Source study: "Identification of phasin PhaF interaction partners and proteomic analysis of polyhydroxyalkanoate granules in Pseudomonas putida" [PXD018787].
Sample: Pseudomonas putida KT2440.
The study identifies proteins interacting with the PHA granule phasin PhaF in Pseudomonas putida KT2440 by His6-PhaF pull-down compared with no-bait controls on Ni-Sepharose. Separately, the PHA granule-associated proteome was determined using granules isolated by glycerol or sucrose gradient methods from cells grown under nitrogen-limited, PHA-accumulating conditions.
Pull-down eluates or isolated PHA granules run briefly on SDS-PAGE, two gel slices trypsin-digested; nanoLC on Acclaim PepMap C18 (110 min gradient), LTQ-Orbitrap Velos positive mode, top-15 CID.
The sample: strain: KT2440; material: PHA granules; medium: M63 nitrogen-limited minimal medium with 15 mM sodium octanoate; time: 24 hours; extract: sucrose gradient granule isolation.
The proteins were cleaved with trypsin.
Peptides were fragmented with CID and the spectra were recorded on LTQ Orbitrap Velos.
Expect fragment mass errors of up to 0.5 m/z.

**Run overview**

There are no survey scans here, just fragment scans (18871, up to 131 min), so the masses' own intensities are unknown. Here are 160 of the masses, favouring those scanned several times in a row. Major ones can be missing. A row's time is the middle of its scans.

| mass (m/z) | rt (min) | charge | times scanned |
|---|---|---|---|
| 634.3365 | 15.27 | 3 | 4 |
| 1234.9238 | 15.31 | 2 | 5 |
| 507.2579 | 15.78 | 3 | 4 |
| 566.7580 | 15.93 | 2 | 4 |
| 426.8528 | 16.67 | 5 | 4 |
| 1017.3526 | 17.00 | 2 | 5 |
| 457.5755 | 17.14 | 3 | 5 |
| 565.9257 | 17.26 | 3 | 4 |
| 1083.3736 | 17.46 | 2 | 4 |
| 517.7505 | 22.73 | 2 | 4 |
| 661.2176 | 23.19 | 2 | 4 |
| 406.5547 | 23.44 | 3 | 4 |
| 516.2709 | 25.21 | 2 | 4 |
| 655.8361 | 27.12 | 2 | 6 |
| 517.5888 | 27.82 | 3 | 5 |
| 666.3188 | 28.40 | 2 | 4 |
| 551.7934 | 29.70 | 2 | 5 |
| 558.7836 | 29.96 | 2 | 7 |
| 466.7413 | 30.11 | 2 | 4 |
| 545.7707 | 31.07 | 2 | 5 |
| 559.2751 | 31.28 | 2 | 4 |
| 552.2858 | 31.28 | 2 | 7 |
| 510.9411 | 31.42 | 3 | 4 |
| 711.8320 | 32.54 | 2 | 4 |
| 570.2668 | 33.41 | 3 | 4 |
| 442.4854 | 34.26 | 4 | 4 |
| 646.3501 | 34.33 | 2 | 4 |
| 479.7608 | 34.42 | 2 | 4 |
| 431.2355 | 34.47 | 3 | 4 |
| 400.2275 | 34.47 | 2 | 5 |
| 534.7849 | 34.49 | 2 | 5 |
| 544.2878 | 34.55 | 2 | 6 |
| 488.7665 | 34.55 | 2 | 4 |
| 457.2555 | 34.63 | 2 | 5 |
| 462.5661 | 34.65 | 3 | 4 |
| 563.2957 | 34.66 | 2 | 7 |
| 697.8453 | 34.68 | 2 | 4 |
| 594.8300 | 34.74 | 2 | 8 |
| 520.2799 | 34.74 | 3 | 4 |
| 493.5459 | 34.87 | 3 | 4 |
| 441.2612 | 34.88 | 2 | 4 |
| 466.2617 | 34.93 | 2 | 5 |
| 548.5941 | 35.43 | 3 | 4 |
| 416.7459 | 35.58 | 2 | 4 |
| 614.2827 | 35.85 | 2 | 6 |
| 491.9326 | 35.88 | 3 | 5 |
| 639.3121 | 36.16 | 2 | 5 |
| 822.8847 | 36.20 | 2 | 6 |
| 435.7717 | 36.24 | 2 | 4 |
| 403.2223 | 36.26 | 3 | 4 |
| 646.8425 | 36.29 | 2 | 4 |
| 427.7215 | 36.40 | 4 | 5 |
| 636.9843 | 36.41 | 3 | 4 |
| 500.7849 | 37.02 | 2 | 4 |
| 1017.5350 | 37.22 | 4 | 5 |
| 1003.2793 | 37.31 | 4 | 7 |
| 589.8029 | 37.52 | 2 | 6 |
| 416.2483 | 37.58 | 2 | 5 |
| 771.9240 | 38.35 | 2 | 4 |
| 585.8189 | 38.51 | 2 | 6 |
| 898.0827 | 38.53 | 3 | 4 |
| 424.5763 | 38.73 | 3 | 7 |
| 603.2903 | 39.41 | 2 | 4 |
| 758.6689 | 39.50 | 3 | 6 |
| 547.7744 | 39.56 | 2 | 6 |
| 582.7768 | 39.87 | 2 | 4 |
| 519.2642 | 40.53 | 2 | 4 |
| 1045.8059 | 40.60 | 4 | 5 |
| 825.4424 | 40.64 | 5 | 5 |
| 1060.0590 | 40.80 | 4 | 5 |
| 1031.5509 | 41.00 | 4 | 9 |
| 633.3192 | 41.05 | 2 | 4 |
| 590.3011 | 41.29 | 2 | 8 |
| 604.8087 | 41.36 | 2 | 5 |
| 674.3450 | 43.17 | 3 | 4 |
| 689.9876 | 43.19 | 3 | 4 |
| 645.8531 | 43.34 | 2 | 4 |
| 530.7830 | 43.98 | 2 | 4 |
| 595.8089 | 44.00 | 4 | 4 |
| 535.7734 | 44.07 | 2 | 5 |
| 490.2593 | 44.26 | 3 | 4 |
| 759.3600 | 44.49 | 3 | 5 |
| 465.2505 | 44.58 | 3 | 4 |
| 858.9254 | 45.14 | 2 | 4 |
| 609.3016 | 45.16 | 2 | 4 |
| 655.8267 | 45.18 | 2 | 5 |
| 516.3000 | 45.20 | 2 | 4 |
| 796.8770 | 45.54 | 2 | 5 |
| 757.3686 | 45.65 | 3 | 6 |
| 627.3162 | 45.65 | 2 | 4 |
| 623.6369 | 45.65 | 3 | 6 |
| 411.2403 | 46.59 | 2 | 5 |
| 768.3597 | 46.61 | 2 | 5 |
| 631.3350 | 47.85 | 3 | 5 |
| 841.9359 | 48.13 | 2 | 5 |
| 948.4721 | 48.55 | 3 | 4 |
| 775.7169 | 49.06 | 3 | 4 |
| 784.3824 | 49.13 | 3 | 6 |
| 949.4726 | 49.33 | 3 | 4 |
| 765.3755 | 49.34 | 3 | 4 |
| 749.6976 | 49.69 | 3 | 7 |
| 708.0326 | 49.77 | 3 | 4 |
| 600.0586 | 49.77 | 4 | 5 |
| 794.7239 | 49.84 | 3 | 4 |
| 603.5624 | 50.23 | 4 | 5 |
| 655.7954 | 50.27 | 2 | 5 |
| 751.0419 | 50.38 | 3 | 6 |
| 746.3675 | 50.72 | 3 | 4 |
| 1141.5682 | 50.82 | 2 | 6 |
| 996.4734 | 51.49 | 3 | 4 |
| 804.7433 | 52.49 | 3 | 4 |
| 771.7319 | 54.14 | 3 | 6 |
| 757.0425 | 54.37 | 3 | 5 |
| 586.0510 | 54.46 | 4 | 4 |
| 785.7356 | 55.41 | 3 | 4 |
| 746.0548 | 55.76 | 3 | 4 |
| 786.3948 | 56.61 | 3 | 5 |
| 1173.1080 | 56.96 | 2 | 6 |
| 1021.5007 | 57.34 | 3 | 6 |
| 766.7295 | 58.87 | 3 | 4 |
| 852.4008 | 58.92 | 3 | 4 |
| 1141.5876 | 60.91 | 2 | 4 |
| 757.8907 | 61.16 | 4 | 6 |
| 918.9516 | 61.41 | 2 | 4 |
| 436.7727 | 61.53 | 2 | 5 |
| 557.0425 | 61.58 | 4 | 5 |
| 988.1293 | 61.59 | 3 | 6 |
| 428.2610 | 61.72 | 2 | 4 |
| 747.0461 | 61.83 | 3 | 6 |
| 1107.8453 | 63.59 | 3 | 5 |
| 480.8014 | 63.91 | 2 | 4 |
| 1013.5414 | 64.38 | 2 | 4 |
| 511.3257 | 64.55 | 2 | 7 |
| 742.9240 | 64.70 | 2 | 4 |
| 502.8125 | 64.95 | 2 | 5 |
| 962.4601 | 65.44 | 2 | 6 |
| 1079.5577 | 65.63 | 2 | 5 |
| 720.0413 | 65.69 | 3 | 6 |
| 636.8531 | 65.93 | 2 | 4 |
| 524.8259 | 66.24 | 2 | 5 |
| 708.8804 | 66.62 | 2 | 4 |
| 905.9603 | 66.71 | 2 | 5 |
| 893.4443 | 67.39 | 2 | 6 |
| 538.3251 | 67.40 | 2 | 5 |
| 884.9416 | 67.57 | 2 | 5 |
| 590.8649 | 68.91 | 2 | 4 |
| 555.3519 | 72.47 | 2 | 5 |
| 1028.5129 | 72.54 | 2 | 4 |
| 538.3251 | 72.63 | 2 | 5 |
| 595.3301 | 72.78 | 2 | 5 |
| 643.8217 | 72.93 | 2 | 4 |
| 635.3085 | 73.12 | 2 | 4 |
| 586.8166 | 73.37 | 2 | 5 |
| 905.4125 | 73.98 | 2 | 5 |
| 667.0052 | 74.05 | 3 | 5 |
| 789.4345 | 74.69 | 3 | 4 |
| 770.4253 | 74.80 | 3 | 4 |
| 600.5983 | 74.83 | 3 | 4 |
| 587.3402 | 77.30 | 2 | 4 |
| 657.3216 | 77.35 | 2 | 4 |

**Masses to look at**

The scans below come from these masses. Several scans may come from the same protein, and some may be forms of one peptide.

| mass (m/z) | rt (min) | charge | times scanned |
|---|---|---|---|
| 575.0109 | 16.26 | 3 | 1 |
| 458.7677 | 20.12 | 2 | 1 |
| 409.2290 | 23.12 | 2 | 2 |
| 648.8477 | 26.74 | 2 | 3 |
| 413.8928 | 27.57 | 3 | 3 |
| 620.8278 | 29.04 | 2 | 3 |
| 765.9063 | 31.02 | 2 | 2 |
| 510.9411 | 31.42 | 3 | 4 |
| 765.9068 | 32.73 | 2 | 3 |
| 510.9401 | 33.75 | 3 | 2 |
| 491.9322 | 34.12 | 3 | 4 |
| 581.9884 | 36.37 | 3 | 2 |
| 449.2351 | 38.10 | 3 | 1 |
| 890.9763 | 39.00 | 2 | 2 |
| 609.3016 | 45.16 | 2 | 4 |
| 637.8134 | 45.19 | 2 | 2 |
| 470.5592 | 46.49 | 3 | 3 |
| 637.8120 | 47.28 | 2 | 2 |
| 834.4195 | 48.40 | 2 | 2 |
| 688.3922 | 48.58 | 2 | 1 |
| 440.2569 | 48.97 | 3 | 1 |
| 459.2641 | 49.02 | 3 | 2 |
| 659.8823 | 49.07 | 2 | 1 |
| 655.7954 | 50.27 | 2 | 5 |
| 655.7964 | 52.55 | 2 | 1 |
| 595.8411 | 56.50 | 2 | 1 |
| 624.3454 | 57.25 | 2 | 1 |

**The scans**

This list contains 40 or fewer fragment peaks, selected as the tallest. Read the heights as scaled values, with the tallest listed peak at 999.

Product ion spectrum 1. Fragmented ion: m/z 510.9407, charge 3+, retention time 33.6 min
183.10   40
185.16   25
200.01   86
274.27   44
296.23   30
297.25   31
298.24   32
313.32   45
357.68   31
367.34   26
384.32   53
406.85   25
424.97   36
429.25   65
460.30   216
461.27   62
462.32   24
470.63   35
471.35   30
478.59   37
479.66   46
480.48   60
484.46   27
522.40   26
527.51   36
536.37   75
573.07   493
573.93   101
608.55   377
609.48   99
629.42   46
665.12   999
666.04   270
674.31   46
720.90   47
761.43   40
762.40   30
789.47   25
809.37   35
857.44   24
Interpretation: (cam)-KKDEALDTLGEVR
Assignment confidence: toss-up
Next best: KK(cam)DEALDTLGEVR - long shot; K(cam)KDEALDTLGEVR - long shot; KKDE(cam)ALDTLGEVR - long shot
The doubt is over which residue is modified.
Protein: Poly granule-associated protein (PP_5008, Q88D20), if the peptide is right
Marked peaks (best match): y(2) 274.27 | b(2)-H2O 296.23 | b(2)-NH3 297.25 | y(4) 460.30 | y(4) iso1 461.27 | b(9)++ 536.37 | y(5) 573.07 | y(5) iso1 573.93 | y(6) 674.31 | y(7) 789.47 | b(7) 857.44

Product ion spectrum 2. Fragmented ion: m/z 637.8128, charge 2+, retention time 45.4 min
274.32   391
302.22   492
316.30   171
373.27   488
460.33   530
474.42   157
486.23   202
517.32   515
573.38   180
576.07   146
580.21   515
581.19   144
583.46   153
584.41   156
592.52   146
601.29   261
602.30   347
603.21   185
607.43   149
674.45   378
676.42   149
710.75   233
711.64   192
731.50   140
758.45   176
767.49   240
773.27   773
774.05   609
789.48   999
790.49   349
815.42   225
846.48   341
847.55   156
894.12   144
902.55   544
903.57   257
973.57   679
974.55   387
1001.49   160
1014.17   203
Interpretation: DE(cam)ALDTLGEVR
Assignment confidence: long shot
Next best: (cam)-DEALDTLGEVR - long shot; D(cam)EALDTLGEVR - long shot
The doubt is over which residue is modified.
Protein: Poly granule-associated protein (PP_5008, Q88D20), if the peptide is right
Marked peaks (best match): y(2) 274.32 | b(2) 302.22 | b(3) 373.27 | y(4) 460.33 | b(4) 486.23 | y(5) 573.38 | b(5) 601.29 | y(6) 674.45 | y(7) 789.48 | y(7) iso1 790.49 | b(7) 815.42 | y(8) 902.55 | y(8) iso1 903.57 | y(9) 973.57 | y(9) iso1 974.55 | b(9) 1001.49

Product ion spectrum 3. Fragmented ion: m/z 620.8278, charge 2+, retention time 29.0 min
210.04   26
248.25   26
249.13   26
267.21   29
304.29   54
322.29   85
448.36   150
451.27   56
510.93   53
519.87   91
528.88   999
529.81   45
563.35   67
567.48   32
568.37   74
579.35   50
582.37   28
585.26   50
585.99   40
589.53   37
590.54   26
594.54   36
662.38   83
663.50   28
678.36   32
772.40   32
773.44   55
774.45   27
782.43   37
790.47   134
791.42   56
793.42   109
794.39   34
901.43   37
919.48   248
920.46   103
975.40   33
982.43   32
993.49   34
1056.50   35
Interpretation: ALHQ(deam)QVDSLTK
Assignment confidence: very likely
Next best: n/a
Protein: Polyhydroxyalkanoate granule-associated protein GA2 (PP_5007, Q88D21)
Marked peaks: y(2) 248.25 | b(3)-H2O 304.29 | b(3) 322.29 | y(4) 448.36 | b(4) 451.27 | y(9)-H2O++ 519.87 | y(9)++ 528.88 | y(5) 563.35 | b(5) 579.35 | y(6) 662.38 | y(6) iso1 663.50 | b(6) 678.36 | y(7)-H2O 772.40 | y(7)-NH3 773.44 | y(7)-NH3 iso1 774.45 | y(7) 790.47 | y(7) iso1 791.42 | b(7) 793.42 | b(7) iso1 794.39 | y(8)-H2O 901.43 | y(8) 919.48 | y(8) iso1 920.46 | b(9) 993.49 | y(9) 1056.50

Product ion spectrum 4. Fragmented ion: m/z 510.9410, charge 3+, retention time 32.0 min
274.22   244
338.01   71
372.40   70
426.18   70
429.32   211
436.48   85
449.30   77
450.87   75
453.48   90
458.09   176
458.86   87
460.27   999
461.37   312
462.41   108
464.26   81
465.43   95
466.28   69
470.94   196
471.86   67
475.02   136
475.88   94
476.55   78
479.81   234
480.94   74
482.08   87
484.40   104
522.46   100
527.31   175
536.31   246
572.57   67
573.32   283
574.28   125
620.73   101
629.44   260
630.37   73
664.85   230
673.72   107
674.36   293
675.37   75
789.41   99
Interpretation: (cam)-KKDEALDTLGEVR
Assignment confidence: long shot
Next best: KKDE(cam)ALDTLGEVR - long shot; K(cam)KDEALDTLGEVR - long shot; KKD(cam)EALDTLGEVR - long shot
The doubt is over which residue is modified.
Protein: Poly granule-associated protein (PP_5008, Q88D20), if the peptide is right
Marked peaks (best match): y(2) 274.22 | y(6)++ 338.01 | b(3) or b(7)++ 429.32 | y(12)+++ 449.30 | y(4) 460.27 | y(4) iso1 461.37 | b(8)-H2O++ 470.94 | b(8)++ 479.81 | b(9)-H2O++ 527.31 | b(9)++ 536.31 | y(5) 573.32 | y(5) iso1 574.28 | b(5) or b(11)++ 629.44 | y(12)++ 673.72 | y(6) 674.36 | y(6) iso1 675.37 | y(7) 789.41

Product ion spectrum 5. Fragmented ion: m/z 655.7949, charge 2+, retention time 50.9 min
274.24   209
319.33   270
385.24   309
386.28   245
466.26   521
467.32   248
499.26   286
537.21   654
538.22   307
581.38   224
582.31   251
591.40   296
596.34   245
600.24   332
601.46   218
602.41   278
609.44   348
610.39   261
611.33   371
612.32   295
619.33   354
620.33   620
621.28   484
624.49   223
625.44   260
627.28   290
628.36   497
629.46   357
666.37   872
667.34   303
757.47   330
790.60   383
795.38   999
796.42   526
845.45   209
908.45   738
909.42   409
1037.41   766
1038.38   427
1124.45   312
Interpretation: WSELEEAFD(cam)K
Assignment confidence: likely
Next best: n/a
Protein: Polyhydroxyalkanoate granule-associated protein GA2 (PP_5007, Q88D21), if the peptide is right
Marked peaks: b(2) 274.24 | y(2) 319.33 | b(3)-H2O 385.24 | y(3) 466.26 | b(4)-NH3 499.26 | y(4) 537.21 | y(4) iso1 538.22 | b(5)-H2O 627.28 | y(5) 666.37 | y(5) iso1 667.34 | y(6) 795.38 | y(6) iso1 796.42 | b(7) 845.45 | y(7) 908.45 | y(7) iso1 909.42 | y(8) 1037.41 | y(8) iso1 1038.38 | y(9) 1124.45

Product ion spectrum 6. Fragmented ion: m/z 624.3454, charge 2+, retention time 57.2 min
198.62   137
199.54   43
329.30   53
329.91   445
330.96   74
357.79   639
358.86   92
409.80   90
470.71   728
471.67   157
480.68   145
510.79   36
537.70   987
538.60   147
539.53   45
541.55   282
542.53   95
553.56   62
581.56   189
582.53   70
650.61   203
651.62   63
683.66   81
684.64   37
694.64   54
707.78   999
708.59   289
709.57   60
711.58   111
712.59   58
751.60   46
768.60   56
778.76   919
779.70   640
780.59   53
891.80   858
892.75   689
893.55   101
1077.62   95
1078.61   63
Interpretation: (cam)-IWLAGIGAYAR
Assignment confidence: likely
Next best: n/a
Protein: Poly granule-associated protein (PP_5008, Q88D20), if the peptide is right
Marked peaks: a(2) 329.30 | b(3) 470.71 | b(3) iso1 471.67 | y(4) 480.68 | y(5) 537.70 | y(5) iso1 538.60 | b(4) 541.55 | b(4) iso1 542.53 | y(6) 650.61 | y(6) iso1 651.62 | a(6) 683.66 | b(6)-NH3 694.64 | y(7) 707.78 | y(7) iso1 708.59 | b(6) 711.58 | b(6) iso1 712.59 | b(7) 768.60 | y(8) 778.76 | y(9) 891.80 | y(10) 1077.62 | y(10) iso1 1078.61

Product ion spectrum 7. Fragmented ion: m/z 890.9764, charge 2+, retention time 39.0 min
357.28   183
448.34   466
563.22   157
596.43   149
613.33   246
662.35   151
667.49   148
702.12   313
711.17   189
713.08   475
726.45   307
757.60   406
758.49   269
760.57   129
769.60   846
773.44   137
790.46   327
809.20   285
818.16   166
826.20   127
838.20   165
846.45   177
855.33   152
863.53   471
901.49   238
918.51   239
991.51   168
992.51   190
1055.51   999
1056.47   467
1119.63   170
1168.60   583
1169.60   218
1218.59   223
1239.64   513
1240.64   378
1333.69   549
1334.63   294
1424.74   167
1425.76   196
Relative to scan 3, the neutral mass is about 540.30 Da heavier. Shared peaks include scan 3's y(4), y(5), y(6) and y(7). Moved by the same mass: scan 3's b(4) to 991.51 (b(8) here), b(5) to 1119.63 (b(9) here), b(6) to 1218.59 (b(10) here), b(7) to 1333.69 (b(11) here).
Interpretation: NEIK(cam)ALHQQVDSLTK
Assignment confidence: very likely
Next best: n/a
Protein: Polyhydroxyalkanoate granule-associated protein GA2 (PP_5007, Q88D21)
Marked peaks: b(3) 357.28 | y(4) 448.34 | y(5) 563.22 | b(5)-NH3 596.43 | b(5) 613.33 | y(6) 662.35 | b(11)++ 667.49 | y(12)++ 713.08 | b(6) 726.45 | y(13)-H2O++ 760.57 | y(13)++ 769.60 | y(7)-NH3 773.44 | y(7) 790.46 | b(14)++ 818.16 | b(7)-NH3 846.45 | b(7) 863.53 | y(8)-NH3 901.49 | y(8) 918.51 | b(8) 991.51 | y(9) 1055.51 | y(9) iso1 1056.47 | b(9) 1119.63 | y(10) 1168.60 | y(10) iso1 1169.60 | b(10) 1218.59 | y(11) 1239.64 | y(11) iso1 1240.64 | b(11) 1333.69 | b(11) iso1 1334.63 | y(12) 1424.74

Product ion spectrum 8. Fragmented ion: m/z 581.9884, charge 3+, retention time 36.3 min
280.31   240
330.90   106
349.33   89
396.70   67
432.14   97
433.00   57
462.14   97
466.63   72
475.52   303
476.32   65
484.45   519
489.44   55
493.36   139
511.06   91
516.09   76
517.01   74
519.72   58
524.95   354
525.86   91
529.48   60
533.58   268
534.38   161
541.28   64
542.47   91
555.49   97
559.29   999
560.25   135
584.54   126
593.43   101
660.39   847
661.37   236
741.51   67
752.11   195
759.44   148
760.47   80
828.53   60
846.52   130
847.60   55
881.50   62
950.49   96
Interpretation: QIE(cam)KLTGASVTPISSR
Assignment confidence: long shot
Next best: (cam)-QIEKLTGASVTPISSR - long shot; QIEK(cam)LTGASVTPISSR - long shot
The doubt is over which residue is modified.
Protein: Polyhydroxyalkanoate granule-associated protein GA2 (PP_5007, Q88D21), if the peptide is right
Marked peaks (best match): y(5)++ 280.31 | y(6)++ 330.90 | y(3) 349.33 | y(4) 462.14 | b(9)-H2O++ 484.45 | b(9)++ 493.36 | y(11)-H2O++ 529.48 | y(5)-H2O 541.28 | y(5) 559.29 | y(5) iso1 560.25 | b(11)-H2O++ 584.54 | b(11)++ 593.43 | y(6) 660.39 | y(6) iso1 661.37 | y(7)-H2O 741.51 | y(14)++ 752.11 | y(7) 759.44 | y(7) iso1 760.47 | y(8)-H2O 828.53 | y(8) 846.52 | y(8) iso1 847.60 | b(8)-NH3 881.50

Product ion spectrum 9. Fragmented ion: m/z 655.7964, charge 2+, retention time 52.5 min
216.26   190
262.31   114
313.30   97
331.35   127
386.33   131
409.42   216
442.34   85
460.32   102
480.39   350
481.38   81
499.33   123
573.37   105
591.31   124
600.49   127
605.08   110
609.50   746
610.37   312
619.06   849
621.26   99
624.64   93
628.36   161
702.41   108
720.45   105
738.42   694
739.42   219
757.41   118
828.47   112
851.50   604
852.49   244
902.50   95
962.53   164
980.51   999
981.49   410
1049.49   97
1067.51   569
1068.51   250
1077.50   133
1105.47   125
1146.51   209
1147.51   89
Interpretation: (cam)-WSELEEAFDK
Assignment confidence: very likely
Next best: n/a
Protein: Polyhydroxyalkanoate granule-associated protein GA2 (PP_5007, Q88D21)
Marked peaks: a(1) 216.26 | y(2) 262.31 | b(2)-H2O 313.30 | b(2) 331.35 | y(3) 409.42 | b(3)-H2O 442.34 | b(3) 460.32 | y(4) 480.39 | y(4) iso1 481.38 | b(4) 573.37 | y(5)-H2O 591.31 | y(5) 609.50 | y(5) iso1 610.37 | b(5) 702.41 | y(6)-H2O 720.45 | y(6) 738.42 | y(6) iso1 739.42 | y(7) 851.50 | y(7) iso1 852.49 | b(7) 902.50 | y(8)-H2O 962.53 | y(8) 980.51 | y(8) iso1 981.49 | b(8) 1049.49 | y(9) 1067.51 | y(9) iso1 1068.51 | b(9)-H2O 1146.51 | b(9)-H2O iso1 1147.51

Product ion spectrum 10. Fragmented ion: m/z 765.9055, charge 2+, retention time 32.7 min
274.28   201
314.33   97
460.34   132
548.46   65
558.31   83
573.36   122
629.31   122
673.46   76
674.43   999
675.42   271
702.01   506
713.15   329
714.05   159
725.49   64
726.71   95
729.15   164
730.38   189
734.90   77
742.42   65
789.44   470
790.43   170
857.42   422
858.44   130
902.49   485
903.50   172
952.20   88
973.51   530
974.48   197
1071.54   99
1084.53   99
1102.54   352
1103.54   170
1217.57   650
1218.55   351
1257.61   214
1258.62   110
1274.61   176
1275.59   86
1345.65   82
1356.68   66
Interpretation: (cam)-KKDEALDTLGEVR
Assignment confidence: likely
Next best: K(cam)KDEALDTLGEVR - long shot; KK(cam)DEALDTLGEVR - long shot
The doubt is over which residue is modified.
Protein: Poly granule-associated protein (PP_5008, Q88D20)
Marked peaks (best match): y(2) 274.28 | b(2) 314.33 | y(4) 460.34 | b(4) 558.31 | y(5) 573.36 | b(5) 629.31 | y(12)++ 673.46 | y(6) 674.43 | y(6) iso1 675.42 | b(6)-NH3 725.49 | b(6) 742.42 | y(7) 789.44 | y(7) iso1 790.43 | b(7) 857.42 | b(7) iso1 858.44 | y(8) 902.49 | y(8) iso1 903.50 | y(9) 973.51 | y(9) iso1 974.48 | b(9) 1071.54 | y(10)-H2O 1084.53 | y(10) 1102.54 | y(10) iso1 1103.54 | y(11) 1217.57 | y(11) iso1 1218.55 | b(11) 1257.61 | b(11) iso1 1258.62 | y(12) 1345.65 | b(12) 1356.68

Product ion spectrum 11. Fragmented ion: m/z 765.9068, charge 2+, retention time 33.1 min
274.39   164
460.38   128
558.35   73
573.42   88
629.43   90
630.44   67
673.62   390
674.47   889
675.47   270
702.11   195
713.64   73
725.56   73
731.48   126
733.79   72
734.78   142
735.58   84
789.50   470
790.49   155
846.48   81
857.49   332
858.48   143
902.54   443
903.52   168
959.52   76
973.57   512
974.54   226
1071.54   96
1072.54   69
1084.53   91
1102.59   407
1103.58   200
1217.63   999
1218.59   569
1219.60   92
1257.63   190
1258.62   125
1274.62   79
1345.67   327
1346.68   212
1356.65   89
Interpretation: (cam)-KKDEALDTLGEVR
Assignment confidence: likely
Next best: K(cam)KDEALDTLGEVR - long shot
The doubt is over which residue is modified.
Protein: Poly granule-associated protein (PP_5008, Q88D20)
Marked peaks (best match): y(2) 274.39 | y(4) 460.38 | b(4) 558.35 | y(5) 573.42 | b(5) 629.43 | y(12)++ 673.62 | y(6) 674.47 | y(6) iso1 675.47 | b(6)-NH3 725.56 | y(7) 789.50 | y(7) iso1 790.49 | b(7) 857.49 | b(7) iso1 858.48 | y(8) 902.54 | y(8) iso1 903.52 | y(9) 973.57 | y(9) iso1 974.54 | b(9) 1071.54 | b(9) iso1 1072.54 | y(10)-H2O 1084.53 | y(10) 1102.59 | y(10) iso1 1103.58 | y(11) 1217.63 | y(11) iso1 1218.59 | b(11) 1257.63 | b(11) iso1 1258.62 | y(12) 1345.67 | y(12) iso1 1346.68 | b(12) 1356.65

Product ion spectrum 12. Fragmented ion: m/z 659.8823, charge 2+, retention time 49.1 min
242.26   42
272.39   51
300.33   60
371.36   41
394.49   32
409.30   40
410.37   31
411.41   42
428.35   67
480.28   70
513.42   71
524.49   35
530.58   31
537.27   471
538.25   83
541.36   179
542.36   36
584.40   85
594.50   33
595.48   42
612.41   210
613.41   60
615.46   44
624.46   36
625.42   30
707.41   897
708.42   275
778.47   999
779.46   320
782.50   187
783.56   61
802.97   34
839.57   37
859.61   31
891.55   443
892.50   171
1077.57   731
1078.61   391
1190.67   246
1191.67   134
Interpretation: KIWLAGIGAYAR
Assignment confidence: near certain
Next best: n/a
Protein: Poly granule-associated protein (PP_5008, Q88D20)
Marked peaks: b(2) 242.26 | y(3) 409.30 | b(3) 428.35 | y(4) 480.28 | a(4) 513.42 | b(4)-NH3 524.49 | y(5) 537.27 | y(5) iso1 538.25 | b(4) 541.36 | b(4) iso1 542.36 | a(5) 584.40 | b(5)-H2O 594.50 | b(5)-NH3 595.48 | b(5) 612.41 | b(5) iso1 613.41 | y(7) 707.41 | y(7) iso1 708.42 | y(8) 778.47 | y(8) iso1 779.46 | b(7) 782.50 | b(7) iso1 783.56 | b(8) 839.57 | y(9) 891.55 | y(9) iso1 892.50 | y(10) 1077.57 | y(10) iso1 1078.61 | y(11) 1190.67 | y(11) iso1 1191.67

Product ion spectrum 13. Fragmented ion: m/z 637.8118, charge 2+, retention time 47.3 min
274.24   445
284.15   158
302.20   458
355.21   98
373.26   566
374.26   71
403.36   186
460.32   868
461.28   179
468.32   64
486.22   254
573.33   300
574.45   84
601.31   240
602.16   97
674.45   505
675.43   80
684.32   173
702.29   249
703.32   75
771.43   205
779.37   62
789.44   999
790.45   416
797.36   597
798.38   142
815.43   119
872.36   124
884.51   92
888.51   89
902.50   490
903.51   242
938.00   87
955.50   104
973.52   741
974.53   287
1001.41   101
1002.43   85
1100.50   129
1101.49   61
Interpretation: (cam)-DEALDTLGEVR
Assignment confidence: toss-up
Next best: D(cam)EALDTLGEVR - long shot; DE(cam)ALDTLGEVR - long shot
The doubt is over which residue is modified.
Protein: Poly granule-associated protein (PP_5008, Q88D20), if the peptide is right
Marked peaks (best match): y(2) 274.24 | b(2)-H2O 284.15 | b(2) 302.20 | b(3)-H2O 355.21 | b(3) 373.26 | b(3) iso1 374.26 | y(3) 403.36 | y(4) 460.32 | y(4) iso1 461.28 | b(4)-H2O 468.32 | b(4) 486.22 | y(5) 573.33 | y(5) iso1 574.45 | b(5) 601.31 | b(5) iso1 602.16 | y(6) 674.45 | y(6) iso1 675.43 | b(6)-H2O 684.32 | b(6) 702.29 | b(6) iso1 703.32 | y(7)-H2O 771.43 | y(7) 789.44 | y(7) iso1 790.45 | b(7)-H2O 797.36 | b(7)-H2O iso1 798.38 | b(7) 815.43 | b(8) 872.36 | y(8)-H2O 884.51 | y(8) 902.50 | y(8) iso1 903.51 | y(9)-H2O 955.50 | y(9) 973.52 | y(9) iso1 974.53 | b(9) 1001.41 | b(10) 1100.50 | b(10) iso1 1101.49

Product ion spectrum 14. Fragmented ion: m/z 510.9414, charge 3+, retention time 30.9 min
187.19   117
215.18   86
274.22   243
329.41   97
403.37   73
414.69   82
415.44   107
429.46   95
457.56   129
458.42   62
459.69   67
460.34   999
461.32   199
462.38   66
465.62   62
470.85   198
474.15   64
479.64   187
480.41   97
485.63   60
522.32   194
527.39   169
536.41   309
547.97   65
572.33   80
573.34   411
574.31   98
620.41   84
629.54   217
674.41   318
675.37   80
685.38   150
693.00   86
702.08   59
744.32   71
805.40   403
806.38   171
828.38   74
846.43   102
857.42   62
Interpretation: KKDEALD(cam)TLGEVR
Assignment confidence: very likely
Next best: n/a
Protein: Poly granule-associated protein (PP_5008, Q88D20)
Marked peaks: y(2) 274.22 | y(3) 403.37 | y(7)-H2O++ 414.69 | b(7)++ 429.46 | y(4) 460.34 | y(4) iso1 461.32 | b(8)-H2O++ 470.85 | b(9)-H2O++ 527.39 | b(9)++ 536.41 | b(5) 572.33 | y(5) 573.34 | y(5) iso1 574.31 | b(11)-H2O++ 620.41 | b(11)++ 629.54 | y(6) 674.41 | y(6) iso1 675.37 | b(6) 685.38 | y(12)-H2O++ 693.00 | y(12)++ 702.08 | y(7)-H2O 828.38 | y(7) 846.43 | b(7) 857.42

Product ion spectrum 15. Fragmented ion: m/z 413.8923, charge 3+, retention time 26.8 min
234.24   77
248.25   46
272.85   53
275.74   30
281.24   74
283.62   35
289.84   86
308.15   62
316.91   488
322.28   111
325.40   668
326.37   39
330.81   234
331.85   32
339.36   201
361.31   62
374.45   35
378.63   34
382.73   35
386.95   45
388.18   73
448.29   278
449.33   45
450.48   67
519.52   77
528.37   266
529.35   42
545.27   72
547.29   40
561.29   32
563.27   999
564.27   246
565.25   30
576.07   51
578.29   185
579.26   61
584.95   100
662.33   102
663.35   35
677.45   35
Compared with scan 3, this peptide measures about 0.99 Da lighter. Recurring here: scan 3's b(3), y(2), y(4), y(5) and y(6).
Interpretation: ALHQQVDSLTK
Assignment confidence: near certain
Next best: n/a
Protein: Polyhydroxyalkanoate granule-associated protein GA2 (PP_5007, Q88D21)
Marked peaks: y(2) 248.25 | b(5)++ 289.84 | b(3) 322.28 | b(6)++ 339.36 | y(3) 361.31 | y(4) 448.29 | y(4) iso1 449.33 | y(9)++ 528.37 | b(10)++ 547.29 | y(5) 563.27 | y(5) iso1 564.27 | b(5) 578.29 | b(5) iso1 579.26 | y(10)++ 584.95 | y(6) 662.33 | y(6) iso1 663.35 | b(6) 677.45

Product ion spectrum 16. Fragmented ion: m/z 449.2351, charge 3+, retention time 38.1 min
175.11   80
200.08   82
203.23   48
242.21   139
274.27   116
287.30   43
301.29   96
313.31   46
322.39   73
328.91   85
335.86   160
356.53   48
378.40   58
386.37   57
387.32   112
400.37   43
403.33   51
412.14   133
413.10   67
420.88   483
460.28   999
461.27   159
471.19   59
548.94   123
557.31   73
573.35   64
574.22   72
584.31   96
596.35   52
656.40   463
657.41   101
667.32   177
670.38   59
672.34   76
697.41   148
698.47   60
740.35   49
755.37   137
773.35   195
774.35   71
Relative to scan 14, the neutral mass is about 185.12 Da lighter. Recurring here: that scan's y(2), y(3), y(4) and y(5). Shifted by that mass: that scan's b(7) to 672.34 (b(6) here).
Interpretation: KDEALDTLGEVR
Assignment confidence: near certain
Next best: n/a
Protein: Poly granule-associated protein (PP_5008, Q88D20)
Marked peaks: y(1) 175.11 | y(2) 274.27 | y(5)++ 287.30 | y(6)-H2O++ 328.91 | b(7)++ 387.32 | y(3) 403.33 | y(4) 460.28 | y(4) iso1 461.27 | b(5) 557.31 | y(5) 573.35 | y(6)-H2O 656.40 | y(6)-H2O iso1 657.41 | b(6) 672.34 | b(7)-H2O 755.37 | b(7) 773.35 | b(7) iso1 774.35

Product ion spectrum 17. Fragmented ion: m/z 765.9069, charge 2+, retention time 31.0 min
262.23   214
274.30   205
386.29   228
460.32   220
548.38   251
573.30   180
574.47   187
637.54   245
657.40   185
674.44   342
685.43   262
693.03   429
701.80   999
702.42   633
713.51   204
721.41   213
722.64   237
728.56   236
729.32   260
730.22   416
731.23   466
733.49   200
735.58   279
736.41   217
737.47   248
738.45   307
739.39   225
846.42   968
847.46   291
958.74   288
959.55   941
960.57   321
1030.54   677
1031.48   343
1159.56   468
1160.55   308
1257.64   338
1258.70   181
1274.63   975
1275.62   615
The same neutral mass as scan 14, at another charge and at about the same time. Shared peaks include scan 14's b(6), y(2), y(4), y(5), y(6), y(7) and y(12)++.
Interpretation: KKDEALD(cam)TLGEVR
Assignment confidence: likely
Next best: n/a
Protein: Poly granule-associated protein (PP_5008, Q88D20), if the peptide is right
Marked peaks: y(2) 274.30 | y(3)-NH3 386.29 | y(4) 460.32 | y(5) 573.30 | y(6)-NH3 or a(6) 657.40 | y(6) 674.44 | b(6) 685.43 | y(12)++ 701.80 | y(7) 846.42 | y(7) iso1 847.46 | y(8) 959.55 | y(8) iso1 960.57 | y(9) 1030.54 | y(9) iso1 1031.48 | y(10) 1159.56 | y(10) iso1 1160.55 | b(11) 1257.64 | b(11) iso1 1258.70 | y(11) 1274.63 | y(11) iso1 1275.62

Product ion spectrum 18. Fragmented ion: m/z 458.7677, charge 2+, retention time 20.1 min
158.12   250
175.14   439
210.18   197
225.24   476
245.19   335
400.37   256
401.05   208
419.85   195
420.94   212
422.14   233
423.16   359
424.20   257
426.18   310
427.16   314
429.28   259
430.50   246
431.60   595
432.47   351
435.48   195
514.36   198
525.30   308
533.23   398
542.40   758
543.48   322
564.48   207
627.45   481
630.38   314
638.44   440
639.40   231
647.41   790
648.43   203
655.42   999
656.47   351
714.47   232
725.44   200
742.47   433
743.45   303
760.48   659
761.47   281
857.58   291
Interpretation: RLNSAISR
Assignment confidence: near certain
Next best: n/a
Protein: Polyhydroxyalkanoate granule-associated protein GA2 (PP_5007, Q88D21)
Marked peaks: y(1)-NH3 158.12 | y(1) 175.14 | y(4)-NH3 429.28 | a(5) 514.36 | y(5) 533.23 | b(5) 542.40 | b(5) iso1 543.48 | y(6) 647.41 | y(6) iso1 648.43 | b(6) 655.42 | b(6) iso1 656.47 | a(7) 714.47 | b(7)-NH3 725.44 | b(7) 742.47 | y(7) 760.48 | y(7) iso1 761.47

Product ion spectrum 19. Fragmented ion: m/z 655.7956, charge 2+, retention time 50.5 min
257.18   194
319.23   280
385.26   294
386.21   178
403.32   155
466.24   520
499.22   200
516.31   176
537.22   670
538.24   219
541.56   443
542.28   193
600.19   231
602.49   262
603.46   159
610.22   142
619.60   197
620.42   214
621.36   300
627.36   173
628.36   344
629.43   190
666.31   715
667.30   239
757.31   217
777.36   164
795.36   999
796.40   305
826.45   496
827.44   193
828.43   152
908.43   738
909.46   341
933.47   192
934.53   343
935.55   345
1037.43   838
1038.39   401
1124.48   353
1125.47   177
Interpretation: WSELEEAFD(cam)K
Assignment confidence: likely
Next best: n/a
Protein: Polyhydroxyalkanoate granule-associated protein GA2 (PP_5007, Q88D21), if the peptide is right
Marked peaks: y(2) 319.23 | b(3)-H2O 385.26 | b(3) 403.32 | y(3) 466.24 | b(4)-NH3 499.22 | b(4) 516.31 | y(4) 537.22 | y(4) iso1 538.24 | b(5)-H2O 627.36 | y(5) 666.31 | y(5) iso1 667.30 | y(6)-H2O 777.36 | y(6) 795.36 | y(6) iso1 796.40 | y(7) 908.43 | y(7) iso1 909.46 | y(8) 1037.43 | y(8) iso1 1038.39 | y(9) 1124.48 | y(9) iso1 1125.47

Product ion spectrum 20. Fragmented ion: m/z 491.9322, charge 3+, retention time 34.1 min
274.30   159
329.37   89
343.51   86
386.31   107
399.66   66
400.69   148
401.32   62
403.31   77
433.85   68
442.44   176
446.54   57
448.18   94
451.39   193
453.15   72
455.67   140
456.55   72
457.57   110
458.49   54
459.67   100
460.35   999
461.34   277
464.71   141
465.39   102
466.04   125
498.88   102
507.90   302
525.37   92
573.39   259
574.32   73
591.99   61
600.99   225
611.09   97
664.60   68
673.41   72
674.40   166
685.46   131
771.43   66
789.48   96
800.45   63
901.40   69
Against scan 14, the neutral mass is about 57.03 Da lighter. The peaks in common include that scan's b(6), y(2), y(3), y(4), y(5) and y(6). Shifted by that mass, divided by the ion's charge: that scan's b(7) to 800.45, b(7)++ to 400.69, b(9)++ to 507.90, b(11)++ to 600.99, y(7) to 789.48.
Interpretation: KKDEALDTLGEVR
Assignment confidence: near certain
Next best: n/a
Protein: Poly granule-associated protein (PP_5008, Q88D20)
Marked peaks: y(2) 274.30 | b(6)++ 343.51 | y(3)-NH3 or y(7)-H2O++ 386.31 | b(7)++ 400.69 | y(3) 403.31 | b(8)++ 451.39 | y(4) 460.35 | y(4) iso1 461.34 | b(9)-H2O++ 498.88 | b(9)++ 507.90 | y(5) 573.39 | y(5) iso1 574.32 | b(11)-H2O++ 591.99 | b(11)++ 600.99 | y(12)-H2O++ 664.60 | y(12)++ 673.41 | y(6) 674.40 | b(6) 685.46 | y(7)-H2O 771.43 | y(7) 789.48 | b(7) 800.45 | b(8) 901.40

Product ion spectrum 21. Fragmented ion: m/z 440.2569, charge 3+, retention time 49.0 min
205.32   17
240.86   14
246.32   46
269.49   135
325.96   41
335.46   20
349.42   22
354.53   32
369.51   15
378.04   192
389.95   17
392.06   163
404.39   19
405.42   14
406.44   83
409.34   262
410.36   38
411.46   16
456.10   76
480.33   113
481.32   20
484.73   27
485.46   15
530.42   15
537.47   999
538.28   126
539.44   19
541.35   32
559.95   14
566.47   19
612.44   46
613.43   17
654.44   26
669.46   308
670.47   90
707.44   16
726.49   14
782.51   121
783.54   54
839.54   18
Same neutral mass as scan 12, at another charge and at about the same time. The peaks in common include scan 12's b(4), b(5), b(7), b(8), y(3), y(4) and y(7).
Interpretation: KIWLAGIGAYAR
Assignment confidence: near certain
Next best: n/a
Protein: Poly granule-associated protein (PP_5008, Q88D20)
Marked peaks: y(2) 246.32 | y(5)++ 269.49 | y(6)++ 325.96 | y(7)++ 354.53 | b(7)++ 392.06 | y(3) 409.34 | b(9)++ 456.10 | y(4) 480.33 | y(4) iso1 481.32 | b(10)++ or y(5) 537.47 | b(4) 541.35 | b(5) 612.44 | b(5) iso1 613.43 | b(6) 669.46 | b(6) iso1 670.47 | y(7) 707.44 | b(7) 782.51 | b(7) iso1 783.54 | b(8) 839.54

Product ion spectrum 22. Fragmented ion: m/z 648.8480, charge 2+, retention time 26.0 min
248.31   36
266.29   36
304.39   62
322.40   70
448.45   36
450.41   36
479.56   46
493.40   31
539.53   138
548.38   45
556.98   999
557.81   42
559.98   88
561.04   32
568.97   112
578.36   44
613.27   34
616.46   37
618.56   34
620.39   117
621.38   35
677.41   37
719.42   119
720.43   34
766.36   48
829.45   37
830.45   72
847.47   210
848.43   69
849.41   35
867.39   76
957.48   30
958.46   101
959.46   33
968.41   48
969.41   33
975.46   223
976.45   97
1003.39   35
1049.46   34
Compared with scan 15, the neutral mass is about 57.03 Da heavier. Shared peaks include scan 15's b(5), b(6), y(2) and y(4). Moved by the same mass, divided by the ion's charge: that scan's y(5) to 620.39, y(6) to 719.42, y(9)++ to 556.98.
Interpretation: ALHQQVD(cam)SLTK
Assignment confidence: very likely
Next best: n/a
Protein: Polyhydroxyalkanoate granule-associated protein GA2 (PP_5007, Q88D21)
Marked peaks: y(2) 248.31 | y(4) 448.45 | b(4) 450.41 | y(9)++ 556.98 | b(5) 578.36 | y(5) 620.39 | y(5) iso1 621.38 | b(6) 677.41 | y(6) 719.42 | y(6) iso1 720.43 | y(7)-H2O 829.45 | y(7)-NH3 830.45 | y(7) 847.47 | y(7) iso1 848.43 | y(8)-H2O 957.48 | y(8)-NH3 958.46 | y(8)-NH3 iso1 959.46 | y(8) 975.46 | y(8) iso1 976.45 | b(9) 1049.46

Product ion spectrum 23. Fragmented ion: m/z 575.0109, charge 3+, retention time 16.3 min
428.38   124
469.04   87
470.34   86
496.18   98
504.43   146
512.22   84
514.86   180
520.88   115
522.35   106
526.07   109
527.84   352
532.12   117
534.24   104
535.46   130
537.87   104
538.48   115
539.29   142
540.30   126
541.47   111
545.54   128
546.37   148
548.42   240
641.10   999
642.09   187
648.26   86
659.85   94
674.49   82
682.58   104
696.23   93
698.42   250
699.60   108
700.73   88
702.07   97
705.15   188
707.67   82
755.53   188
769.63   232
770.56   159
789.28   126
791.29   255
Interpretation: AAATKPAASK(cam)AAAKPLAK
Assignment confidence: likely
Next best: n/a
Protein: Polyhydroxyalkanoate granule-associated protein GA2 (PP_5007, Q88D21), if the peptide is right
Marked peaks: y(4) 428.38 | y(16)+++ 527.84 | y(13)++ 641.10 | b(8) 682.58 | y(7) 698.42 | y(7) iso1 699.60 | y(14)++ 705.15 | y(15)++ 755.53 | y(8) or b(9) 769.63 | b(17)++ 789.28 | y(16)++ 791.29

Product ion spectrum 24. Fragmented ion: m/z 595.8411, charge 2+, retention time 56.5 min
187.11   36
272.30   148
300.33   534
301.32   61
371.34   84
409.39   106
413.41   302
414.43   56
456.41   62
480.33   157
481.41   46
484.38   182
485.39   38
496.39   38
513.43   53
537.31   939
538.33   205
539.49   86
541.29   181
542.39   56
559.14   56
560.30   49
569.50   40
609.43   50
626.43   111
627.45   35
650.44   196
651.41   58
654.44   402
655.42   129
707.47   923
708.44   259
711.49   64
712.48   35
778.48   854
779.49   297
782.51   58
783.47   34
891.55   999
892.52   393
Against scan 21, this peptide measures about 128.08 Da lighter. Shared peaks include that scan's y(3), y(4) and y(7). Shifted by that mass: scan 21's b(4) to 413.41 (b(3) here), b(5) to 484.38 (b(4) here), b(6) to 541.29 (b(5) here), b(7) to 654.44 (b(6) here), b(8) to 711.49 (b(7) here).
Interpretation: IWLAGIGAYAR
Assignment confidence: very likely
Next best: n/a
Protein: Poly granule-associated protein (PP_5008, Q88D20)
Marked peaks: a(2) 272.30 | b(2) 300.33 | y(3) 409.39 | b(3) 413.41 | b(3) iso1 414.43 | a(4) 456.41 | y(4) 480.33 | y(4) iso1 481.41 | b(4) 484.38 | b(4) iso1 485.39 | a(5) 513.43 | y(5) 537.31 | y(5) iso1 538.33 | b(5) 541.29 | b(5) iso1 542.39 | a(6) 626.43 | y(6) 650.44 | y(6) iso1 651.41 | b(6) 654.44 | b(6) iso1 655.42 | y(7) 707.47 | y(7) iso1 708.44 | b(7) 711.49 | b(7) iso1 712.48 | y(8) 778.48 | y(8) iso1 779.49 | b(8) 782.51 | b(8) iso1 783.47 | y(9) 891.55 | y(9) iso1 892.52

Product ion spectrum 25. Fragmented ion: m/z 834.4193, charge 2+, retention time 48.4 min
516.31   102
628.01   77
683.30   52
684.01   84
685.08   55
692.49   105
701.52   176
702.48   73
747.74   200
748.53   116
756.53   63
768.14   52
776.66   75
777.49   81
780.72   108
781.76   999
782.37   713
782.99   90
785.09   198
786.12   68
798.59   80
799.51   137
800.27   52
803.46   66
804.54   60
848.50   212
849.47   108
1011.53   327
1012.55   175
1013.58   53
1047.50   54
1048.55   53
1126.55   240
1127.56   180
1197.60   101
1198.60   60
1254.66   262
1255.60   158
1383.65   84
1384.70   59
Interpretation: VGQEGADYFK(cam)ELVR
Assignment confidence: toss-up
Next best: VGQEGADYFKE(cam)LVR - long shot
The doubt is over which residue is modified.
Protein: Poly granule-associated protein (PP_5008, Q88D20), if the peptide is right
Marked peaks (best match): y(4) 516.31 | y(10)++ 628.01 | y(11)++ 692.49 | y(5) 701.52 | y(5) iso1 702.48 | y(12)++ 756.53 | y(13)++ 785.09 | y(6) 848.50 | y(6) iso1 849.47 | y(7) 1011.53 | y(7) iso1 1012.55 | y(8) 1126.55 | y(8) iso1 1127.56 | y(9) 1197.60 | y(9) iso1 1198.60 | y(10) 1254.66 | y(10) iso1 1255.60 | y(11) 1383.65 | y(11) iso1 1384.70

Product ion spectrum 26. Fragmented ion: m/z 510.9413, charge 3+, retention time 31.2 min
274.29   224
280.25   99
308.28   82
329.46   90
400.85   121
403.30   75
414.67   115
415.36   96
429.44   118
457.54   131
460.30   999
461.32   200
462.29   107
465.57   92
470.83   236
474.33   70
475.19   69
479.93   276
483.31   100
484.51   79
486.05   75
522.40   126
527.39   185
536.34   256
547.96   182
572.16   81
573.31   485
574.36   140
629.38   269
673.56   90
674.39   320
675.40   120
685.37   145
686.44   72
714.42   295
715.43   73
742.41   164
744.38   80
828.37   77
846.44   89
The same precursor as scan 14 and at about the same time. The peaks in common include scan 14's b(7)++, b(9)++, y(2), y(3), y(4), y(5), y(6) and y(7).
Interpretation: KKDEALD(cam)TLGEVR
Assignment confidence: likely
Next best: (cam)-KKDEALDTLGEVR - long shot
The doubt is over which residue is modified.
Protein: Poly granule-associated protein (PP_5008, Q88D20), if the peptide is right
Marked peaks (best match): y(2) 274.29 | y(3) 403.30 | b(7)++ 429.44 | y(4) 460.30 | y(4) iso1 461.32 | b(8)-H2O++ 470.83 | b(8)++ 479.93 | b(4)-H2O 483.31 | b(9)-H2O++ 527.39 | b(9)++ 536.34 | y(5) 573.31 | y(5) iso1 574.36 | y(6) 674.39 | y(6) iso1 675.40 | b(6) 685.37 | b(6) iso1 686.44 | y(7)-H2O 828.37 | y(7) 846.44

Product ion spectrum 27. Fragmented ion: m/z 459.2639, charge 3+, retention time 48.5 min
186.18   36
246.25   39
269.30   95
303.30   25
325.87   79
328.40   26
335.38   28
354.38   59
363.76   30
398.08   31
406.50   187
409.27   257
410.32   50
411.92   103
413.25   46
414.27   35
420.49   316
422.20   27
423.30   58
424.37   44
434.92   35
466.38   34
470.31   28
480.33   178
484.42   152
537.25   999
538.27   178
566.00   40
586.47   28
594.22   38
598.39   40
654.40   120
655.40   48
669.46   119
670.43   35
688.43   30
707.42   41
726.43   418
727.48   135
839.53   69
Interpretation: (cam)-KIWLAGIGAYAR
Assignment confidence: toss-up
Next best: K(cam)IWLAGIGAYAR - long shot
The doubt is over which residue is modified.
Protein: Poly granule-associated protein (PP_5008, Q88D20), if the peptide is right
Marked peaks (best match): b(1) 186.18 | y(2) 246.25 | y(5)++ 269.30 | y(6)++ 325.87 | b(5)++ 335.38 | y(7)++ 354.38 | b(6)++ 363.76 | y(3) 409.27 | y(3) iso1 410.32 | b(7)++ 420.49 | y(4) 480.33 | b(9)++ 484.42 | y(5) 537.25 | y(5) iso1 538.27 | b(10)++ 566.00 | b(4) 598.39 | b(5) 669.46 | b(5) iso1 670.43 | y(7) 707.42 | b(6) 726.43 | b(6) iso1 727.48 | b(7) 839.53

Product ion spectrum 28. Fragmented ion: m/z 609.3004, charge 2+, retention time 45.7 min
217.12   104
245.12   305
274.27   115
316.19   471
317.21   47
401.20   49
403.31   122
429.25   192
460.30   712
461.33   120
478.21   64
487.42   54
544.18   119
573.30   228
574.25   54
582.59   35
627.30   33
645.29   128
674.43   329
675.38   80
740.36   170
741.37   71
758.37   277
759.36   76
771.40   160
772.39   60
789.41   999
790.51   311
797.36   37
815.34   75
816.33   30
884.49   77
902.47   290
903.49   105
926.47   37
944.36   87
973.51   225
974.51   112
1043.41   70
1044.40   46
Compared with scan 16, the neutral mass is about 128.10 Da lighter. Recurring here: scan 16's y(2), y(3), y(4) and y(5). Moved by the same mass: that scan's b(5) to 429.25 (b(4) here), b(6) to 544.18 (b(5) here), b(7) to 645.29 (b(6) here).
Interpretation: DEALDTLGEVR
Assignment confidence: near certain
Next best: n/a
Protein: Poly granule-associated protein (PP_5008, Q88D20)
Marked peaks: a(2) 217.12 | b(2) 245.12 | y(2) 274.27 | b(3) 316.19 | a(4) 401.20 | y(3) 403.31 | b(4) 429.25 | y(4) 460.30 | y(4) iso1 461.33 | y(9)++ 487.42 | b(5) 544.18 | y(5) 573.30 | y(5) iso1 574.25 | b(6)-H2O 627.30 | b(6) 645.29 | y(6) 674.43 | y(6) iso1 675.38 | b(7)-H2O 740.36 | b(7) 758.37 | b(7) iso1 759.36 | y(7)-H2O 771.40 | y(7) 789.41 | y(7) iso1 790.51 | b(8)-H2O 797.36 | b(8) 815.34 | b(8) iso1 816.33 | y(8)-H2O 884.49 | y(8) 902.47 | y(8) iso1 903.49 | b(9)-H2O 926.47 | b(9) 944.36 | y(9) 973.51 | y(9) iso1 974.51 | b(10) 1043.41 | b(10) iso1 1044.40

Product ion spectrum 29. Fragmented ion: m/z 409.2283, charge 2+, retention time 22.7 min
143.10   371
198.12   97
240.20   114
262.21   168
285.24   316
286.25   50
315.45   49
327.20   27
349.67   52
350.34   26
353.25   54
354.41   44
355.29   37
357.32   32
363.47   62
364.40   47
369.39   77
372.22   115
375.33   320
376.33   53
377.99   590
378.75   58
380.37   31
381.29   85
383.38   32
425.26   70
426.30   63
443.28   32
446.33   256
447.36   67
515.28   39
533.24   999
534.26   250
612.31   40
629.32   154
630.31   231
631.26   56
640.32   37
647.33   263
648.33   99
Compared with scan 18, this peptide measures about 99.08 Da lighter. Recurring here: scan 18's y(5) and y(6). Shifted by that mass: that scan's b(5) to 443.28 (b(4) here).
Interpretation: (cam)-LNSAISR
Assignment confidence: very likely
Next best: n/a
Protein: Polyhydroxyalkanoate granule-associated protein GA2 (PP_5007, Q88D21)
Marked peaks: a(1) 143.10 | y(2) 262.21 | b(2) 285.24 | y(3)-H2O 357.32 | b(3) 372.22 | y(3) 375.33 | y(3) iso1 376.33 | b(4)-H2O 425.26 | b(4) 443.28 | y(4) 446.33 | y(4) iso1 447.36 | y(5)-H2O 515.28 | y(5) 533.24 | y(5) iso1 534.26 | y(6)-H2O 629.32 | y(6)-NH3 630.31 | y(6)-NH3 iso1 631.26 | y(6) 647.33 | y(6) iso1 648.33

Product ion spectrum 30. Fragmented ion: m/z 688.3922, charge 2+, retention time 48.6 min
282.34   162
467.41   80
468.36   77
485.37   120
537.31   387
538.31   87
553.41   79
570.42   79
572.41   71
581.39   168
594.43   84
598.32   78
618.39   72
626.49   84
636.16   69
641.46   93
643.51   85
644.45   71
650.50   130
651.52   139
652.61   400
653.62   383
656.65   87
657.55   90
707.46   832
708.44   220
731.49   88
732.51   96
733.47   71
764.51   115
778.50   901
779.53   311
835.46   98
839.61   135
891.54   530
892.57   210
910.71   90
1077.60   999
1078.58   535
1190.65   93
Compared with scan 12, this peptide measures about 57.02 Da heavier. Recurring here: scan 12's y(5), y(7), y(8), y(9), y(10) and y(11). Shifted by that mass: scan 12's b(3) to 485.37, b(4) to 598.32, b(7) to 839.61.
Interpretation: (cam)-KIWLAGIGAYAR
Assignment confidence: likely
Next best: K(cam)IWLAGIGAYAR - long shot
The doubt is over which residue is modified.
Protein: Poly granule-associated protein (PP_5008, Q88D20)
Marked peaks (best match): b(2)-NH3 282.34 | b(3)-H2O 467.41 | b(3) 485.37 | y(5) 537.31 | y(5) iso1 538.31 | a(4) 570.42 | b(4)-NH3 581.39 | b(4) 598.32 | a(5) 641.46 | y(6) 650.50 | b(5)-H2O 651.52 | y(7) 707.46 | y(8) 778.50 | y(8) iso1 779.53 | b(7) 839.61 | y(9) 891.54 | y(9) iso1 892.57 | y(10) 1077.60 | y(10) iso1 1078.58 | y(11) 1190.65

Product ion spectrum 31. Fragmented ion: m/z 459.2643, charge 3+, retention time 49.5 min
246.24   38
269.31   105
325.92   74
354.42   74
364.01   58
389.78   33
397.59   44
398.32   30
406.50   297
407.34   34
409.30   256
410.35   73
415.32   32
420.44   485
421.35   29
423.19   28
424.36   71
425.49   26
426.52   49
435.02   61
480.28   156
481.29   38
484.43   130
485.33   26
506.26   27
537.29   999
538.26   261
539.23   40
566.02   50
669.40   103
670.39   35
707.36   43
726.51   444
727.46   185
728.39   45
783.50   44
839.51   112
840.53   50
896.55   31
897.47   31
Interpretation: (cam)-KIWLAGIGAYAR
Assignment confidence: toss-up
Next best: K(cam)IWLAGIGAYAR - long shot
The doubt is over which residue is modified.
Protein: Poly granule-associated protein (PP_5008, Q88D20), if the peptide is right
Marked peaks (best match): y(2) 246.24 | y(5)++ 269.31 | y(6)++ 325.92 | y(7)++ 354.42 | y(8)++ 389.78 | y(3) 409.30 | y(3) iso1 410.35 | b(7)++ 420.44 | y(4) 480.28 | y(4) iso1 481.29 | b(9)++ 484.43 | y(5) 537.29 | y(5) iso1 538.26 | b(10)++ 566.02 | b(5) 669.40 | b(5) iso1 670.39 | y(7) 707.36 | b(6) 726.51 | b(6) iso1 727.46 | b(7) 839.51 | b(7) iso1 840.53 | b(8) 896.55

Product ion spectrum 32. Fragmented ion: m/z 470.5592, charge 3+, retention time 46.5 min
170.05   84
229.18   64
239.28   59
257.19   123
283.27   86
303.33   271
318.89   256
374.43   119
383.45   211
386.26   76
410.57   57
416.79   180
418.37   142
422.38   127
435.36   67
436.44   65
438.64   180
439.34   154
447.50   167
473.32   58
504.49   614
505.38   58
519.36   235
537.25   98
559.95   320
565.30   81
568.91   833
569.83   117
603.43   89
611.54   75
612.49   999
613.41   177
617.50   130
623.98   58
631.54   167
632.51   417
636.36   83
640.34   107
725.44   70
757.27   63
Interpretation: WSELEEAFDKR
Assignment confidence: near certain
Next best: n/a
Protein: Polyhydroxyalkanoate granule-associated protein GA2 (PP_5007, Q88D21)
Marked peaks: y(4)++ 283.27 | y(2) 303.33 | y(5)++ 318.89 | y(6)++ 383.45 | y(3) 418.37 | y(8)++ 504.49 | y(9)-H2O++ 559.95 | y(4) 565.30 | y(9)++ 568.91 | y(10)-H2O++ 603.43 | y(10)++ 612.49 | y(5) 636.36

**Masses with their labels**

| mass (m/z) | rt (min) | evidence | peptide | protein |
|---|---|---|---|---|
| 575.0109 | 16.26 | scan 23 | AAATKPAASK(cam)AAAKPLAK (uncertain) | Polyhydroxyalkanoate granule-associated protein GA2 (Q88D21), if the peptide is right |
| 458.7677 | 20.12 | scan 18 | RLNSAISR | Polyhydroxyalkanoate granule-associated protein GA2 (Q88D21) |
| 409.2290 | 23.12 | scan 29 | (cam)-LNSAISR | Polyhydroxyalkanoate granule-associated protein GA2 (Q88D21) |
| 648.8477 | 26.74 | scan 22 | ALHQQVD(cam)SLTK | Polyhydroxyalkanoate granule-associated protein GA2 (Q88D21) |
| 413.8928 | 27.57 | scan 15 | ALHQQVDSLTK | Polyhydroxyalkanoate granule-associated protein GA2 (Q88D21) |
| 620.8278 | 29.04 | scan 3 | ALHQ(deam)QVDSLTK | Polyhydroxyalkanoate granule-associated protein GA2 (Q88D21) |
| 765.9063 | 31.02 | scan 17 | KKDEALD(cam)TLGEVR (uncertain) | Poly granule-associated protein (Q88D20), if the peptide is right |
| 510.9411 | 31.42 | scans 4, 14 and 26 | KKDEALD(cam)TLGEVR | Poly granule-associated protein (Q88D20) |
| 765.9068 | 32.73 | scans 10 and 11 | (cam)-KKDEALDTLGEVR (site uncertain) | Poly granule-associated protein (Q88D20) |
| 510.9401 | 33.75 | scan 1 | (cam)-KKDEALDTLGEVR (only a guess) | Poly granule-associated protein (Q88D20), if the peptide is right |
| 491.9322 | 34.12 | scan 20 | KKDEALDTLGEVR | Poly granule-associated protein (Q88D20) |
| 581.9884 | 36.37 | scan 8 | QIE(cam)KLTGASVTPISSR (only a guess) | Polyhydroxyalkanoate granule-associated protein GA2 (Q88D21), if the peptide is right |
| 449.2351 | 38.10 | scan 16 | KDEALDTLGEVR | Poly granule-associated protein (Q88D20) |
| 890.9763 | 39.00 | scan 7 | NEIK(cam)ALHQQVDSLTK | Polyhydroxyalkanoate granule-associated protein GA2 (Q88D21) |
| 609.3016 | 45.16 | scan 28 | DEALDTLGEVR | Poly granule-associated protein (Q88D20) |
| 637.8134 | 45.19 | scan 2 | DE(cam)ALDTLGEVR (only a guess) | Poly granule-associated protein (Q88D20), if the peptide is right |
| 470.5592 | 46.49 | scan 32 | WSELEEAFDKR | Polyhydroxyalkanoate granule-associated protein GA2 (Q88D21) |
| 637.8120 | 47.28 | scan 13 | (cam)-DEALDTLGEVR (only a guess) | Poly granule-associated protein (Q88D20), if the peptide is right |
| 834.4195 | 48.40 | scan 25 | VGQEGADYFK(cam)ELVR (uncertain) | Poly granule-associated protein (Q88D20), if the peptide is right |
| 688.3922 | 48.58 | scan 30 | (cam)-KIWLAGIGAYAR (site uncertain) | Poly granule-associated protein (Q88D20) |
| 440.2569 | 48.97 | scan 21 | KIWLAGIGAYAR | Poly granule-associated protein (Q88D20) |
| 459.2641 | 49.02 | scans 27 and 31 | (cam)-KIWLAGIGAYAR (only a guess) | Poly granule-associated protein (Q88D20), if the peptide is right |
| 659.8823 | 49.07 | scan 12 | KIWLAGIGAYAR | Poly granule-associated protein (Q88D20) |
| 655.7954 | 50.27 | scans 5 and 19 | WSELEEAFD(cam)K (uncertain) | Polyhydroxyalkanoate granule-associated protein GA2 (Q88D21), if the peptide is right |
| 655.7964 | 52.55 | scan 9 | (cam)-WSELEEAFDK | Polyhydroxyalkanoate granule-associated protein GA2 (Q88D21) |
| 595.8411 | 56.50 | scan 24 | IWLAGIGAYAR | Poly granule-associated protein (Q88D20) |
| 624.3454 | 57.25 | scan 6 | (cam)-IWLAGIGAYAR (uncertain) | Poly granule-associated protein (Q88D20), if the peptide is right |

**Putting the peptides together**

- Scans 3, 7, 9, 15, 18, 22, 29 and 32: 6 peptides of Polyhydroxyalkanoate granule-associated protein GA2 (PP_5007, Q88D21). These scans cover residues 88-105 and 112-126 of its 261 residues. Scans 5, 8, 19 and 23 may belong here too.
- Scans 10, 11, 12, 14, 16, 20, 21, 24, 28 and 30: 5 peptides of Poly granule-associated protein (PP_5008, Q88D20). These scans cover residues 8-20 and 25-36 of its 139 residues. Scans 1, 2, 4, 6, 13, 17, 25, 26, 27 and 31 may belong here too.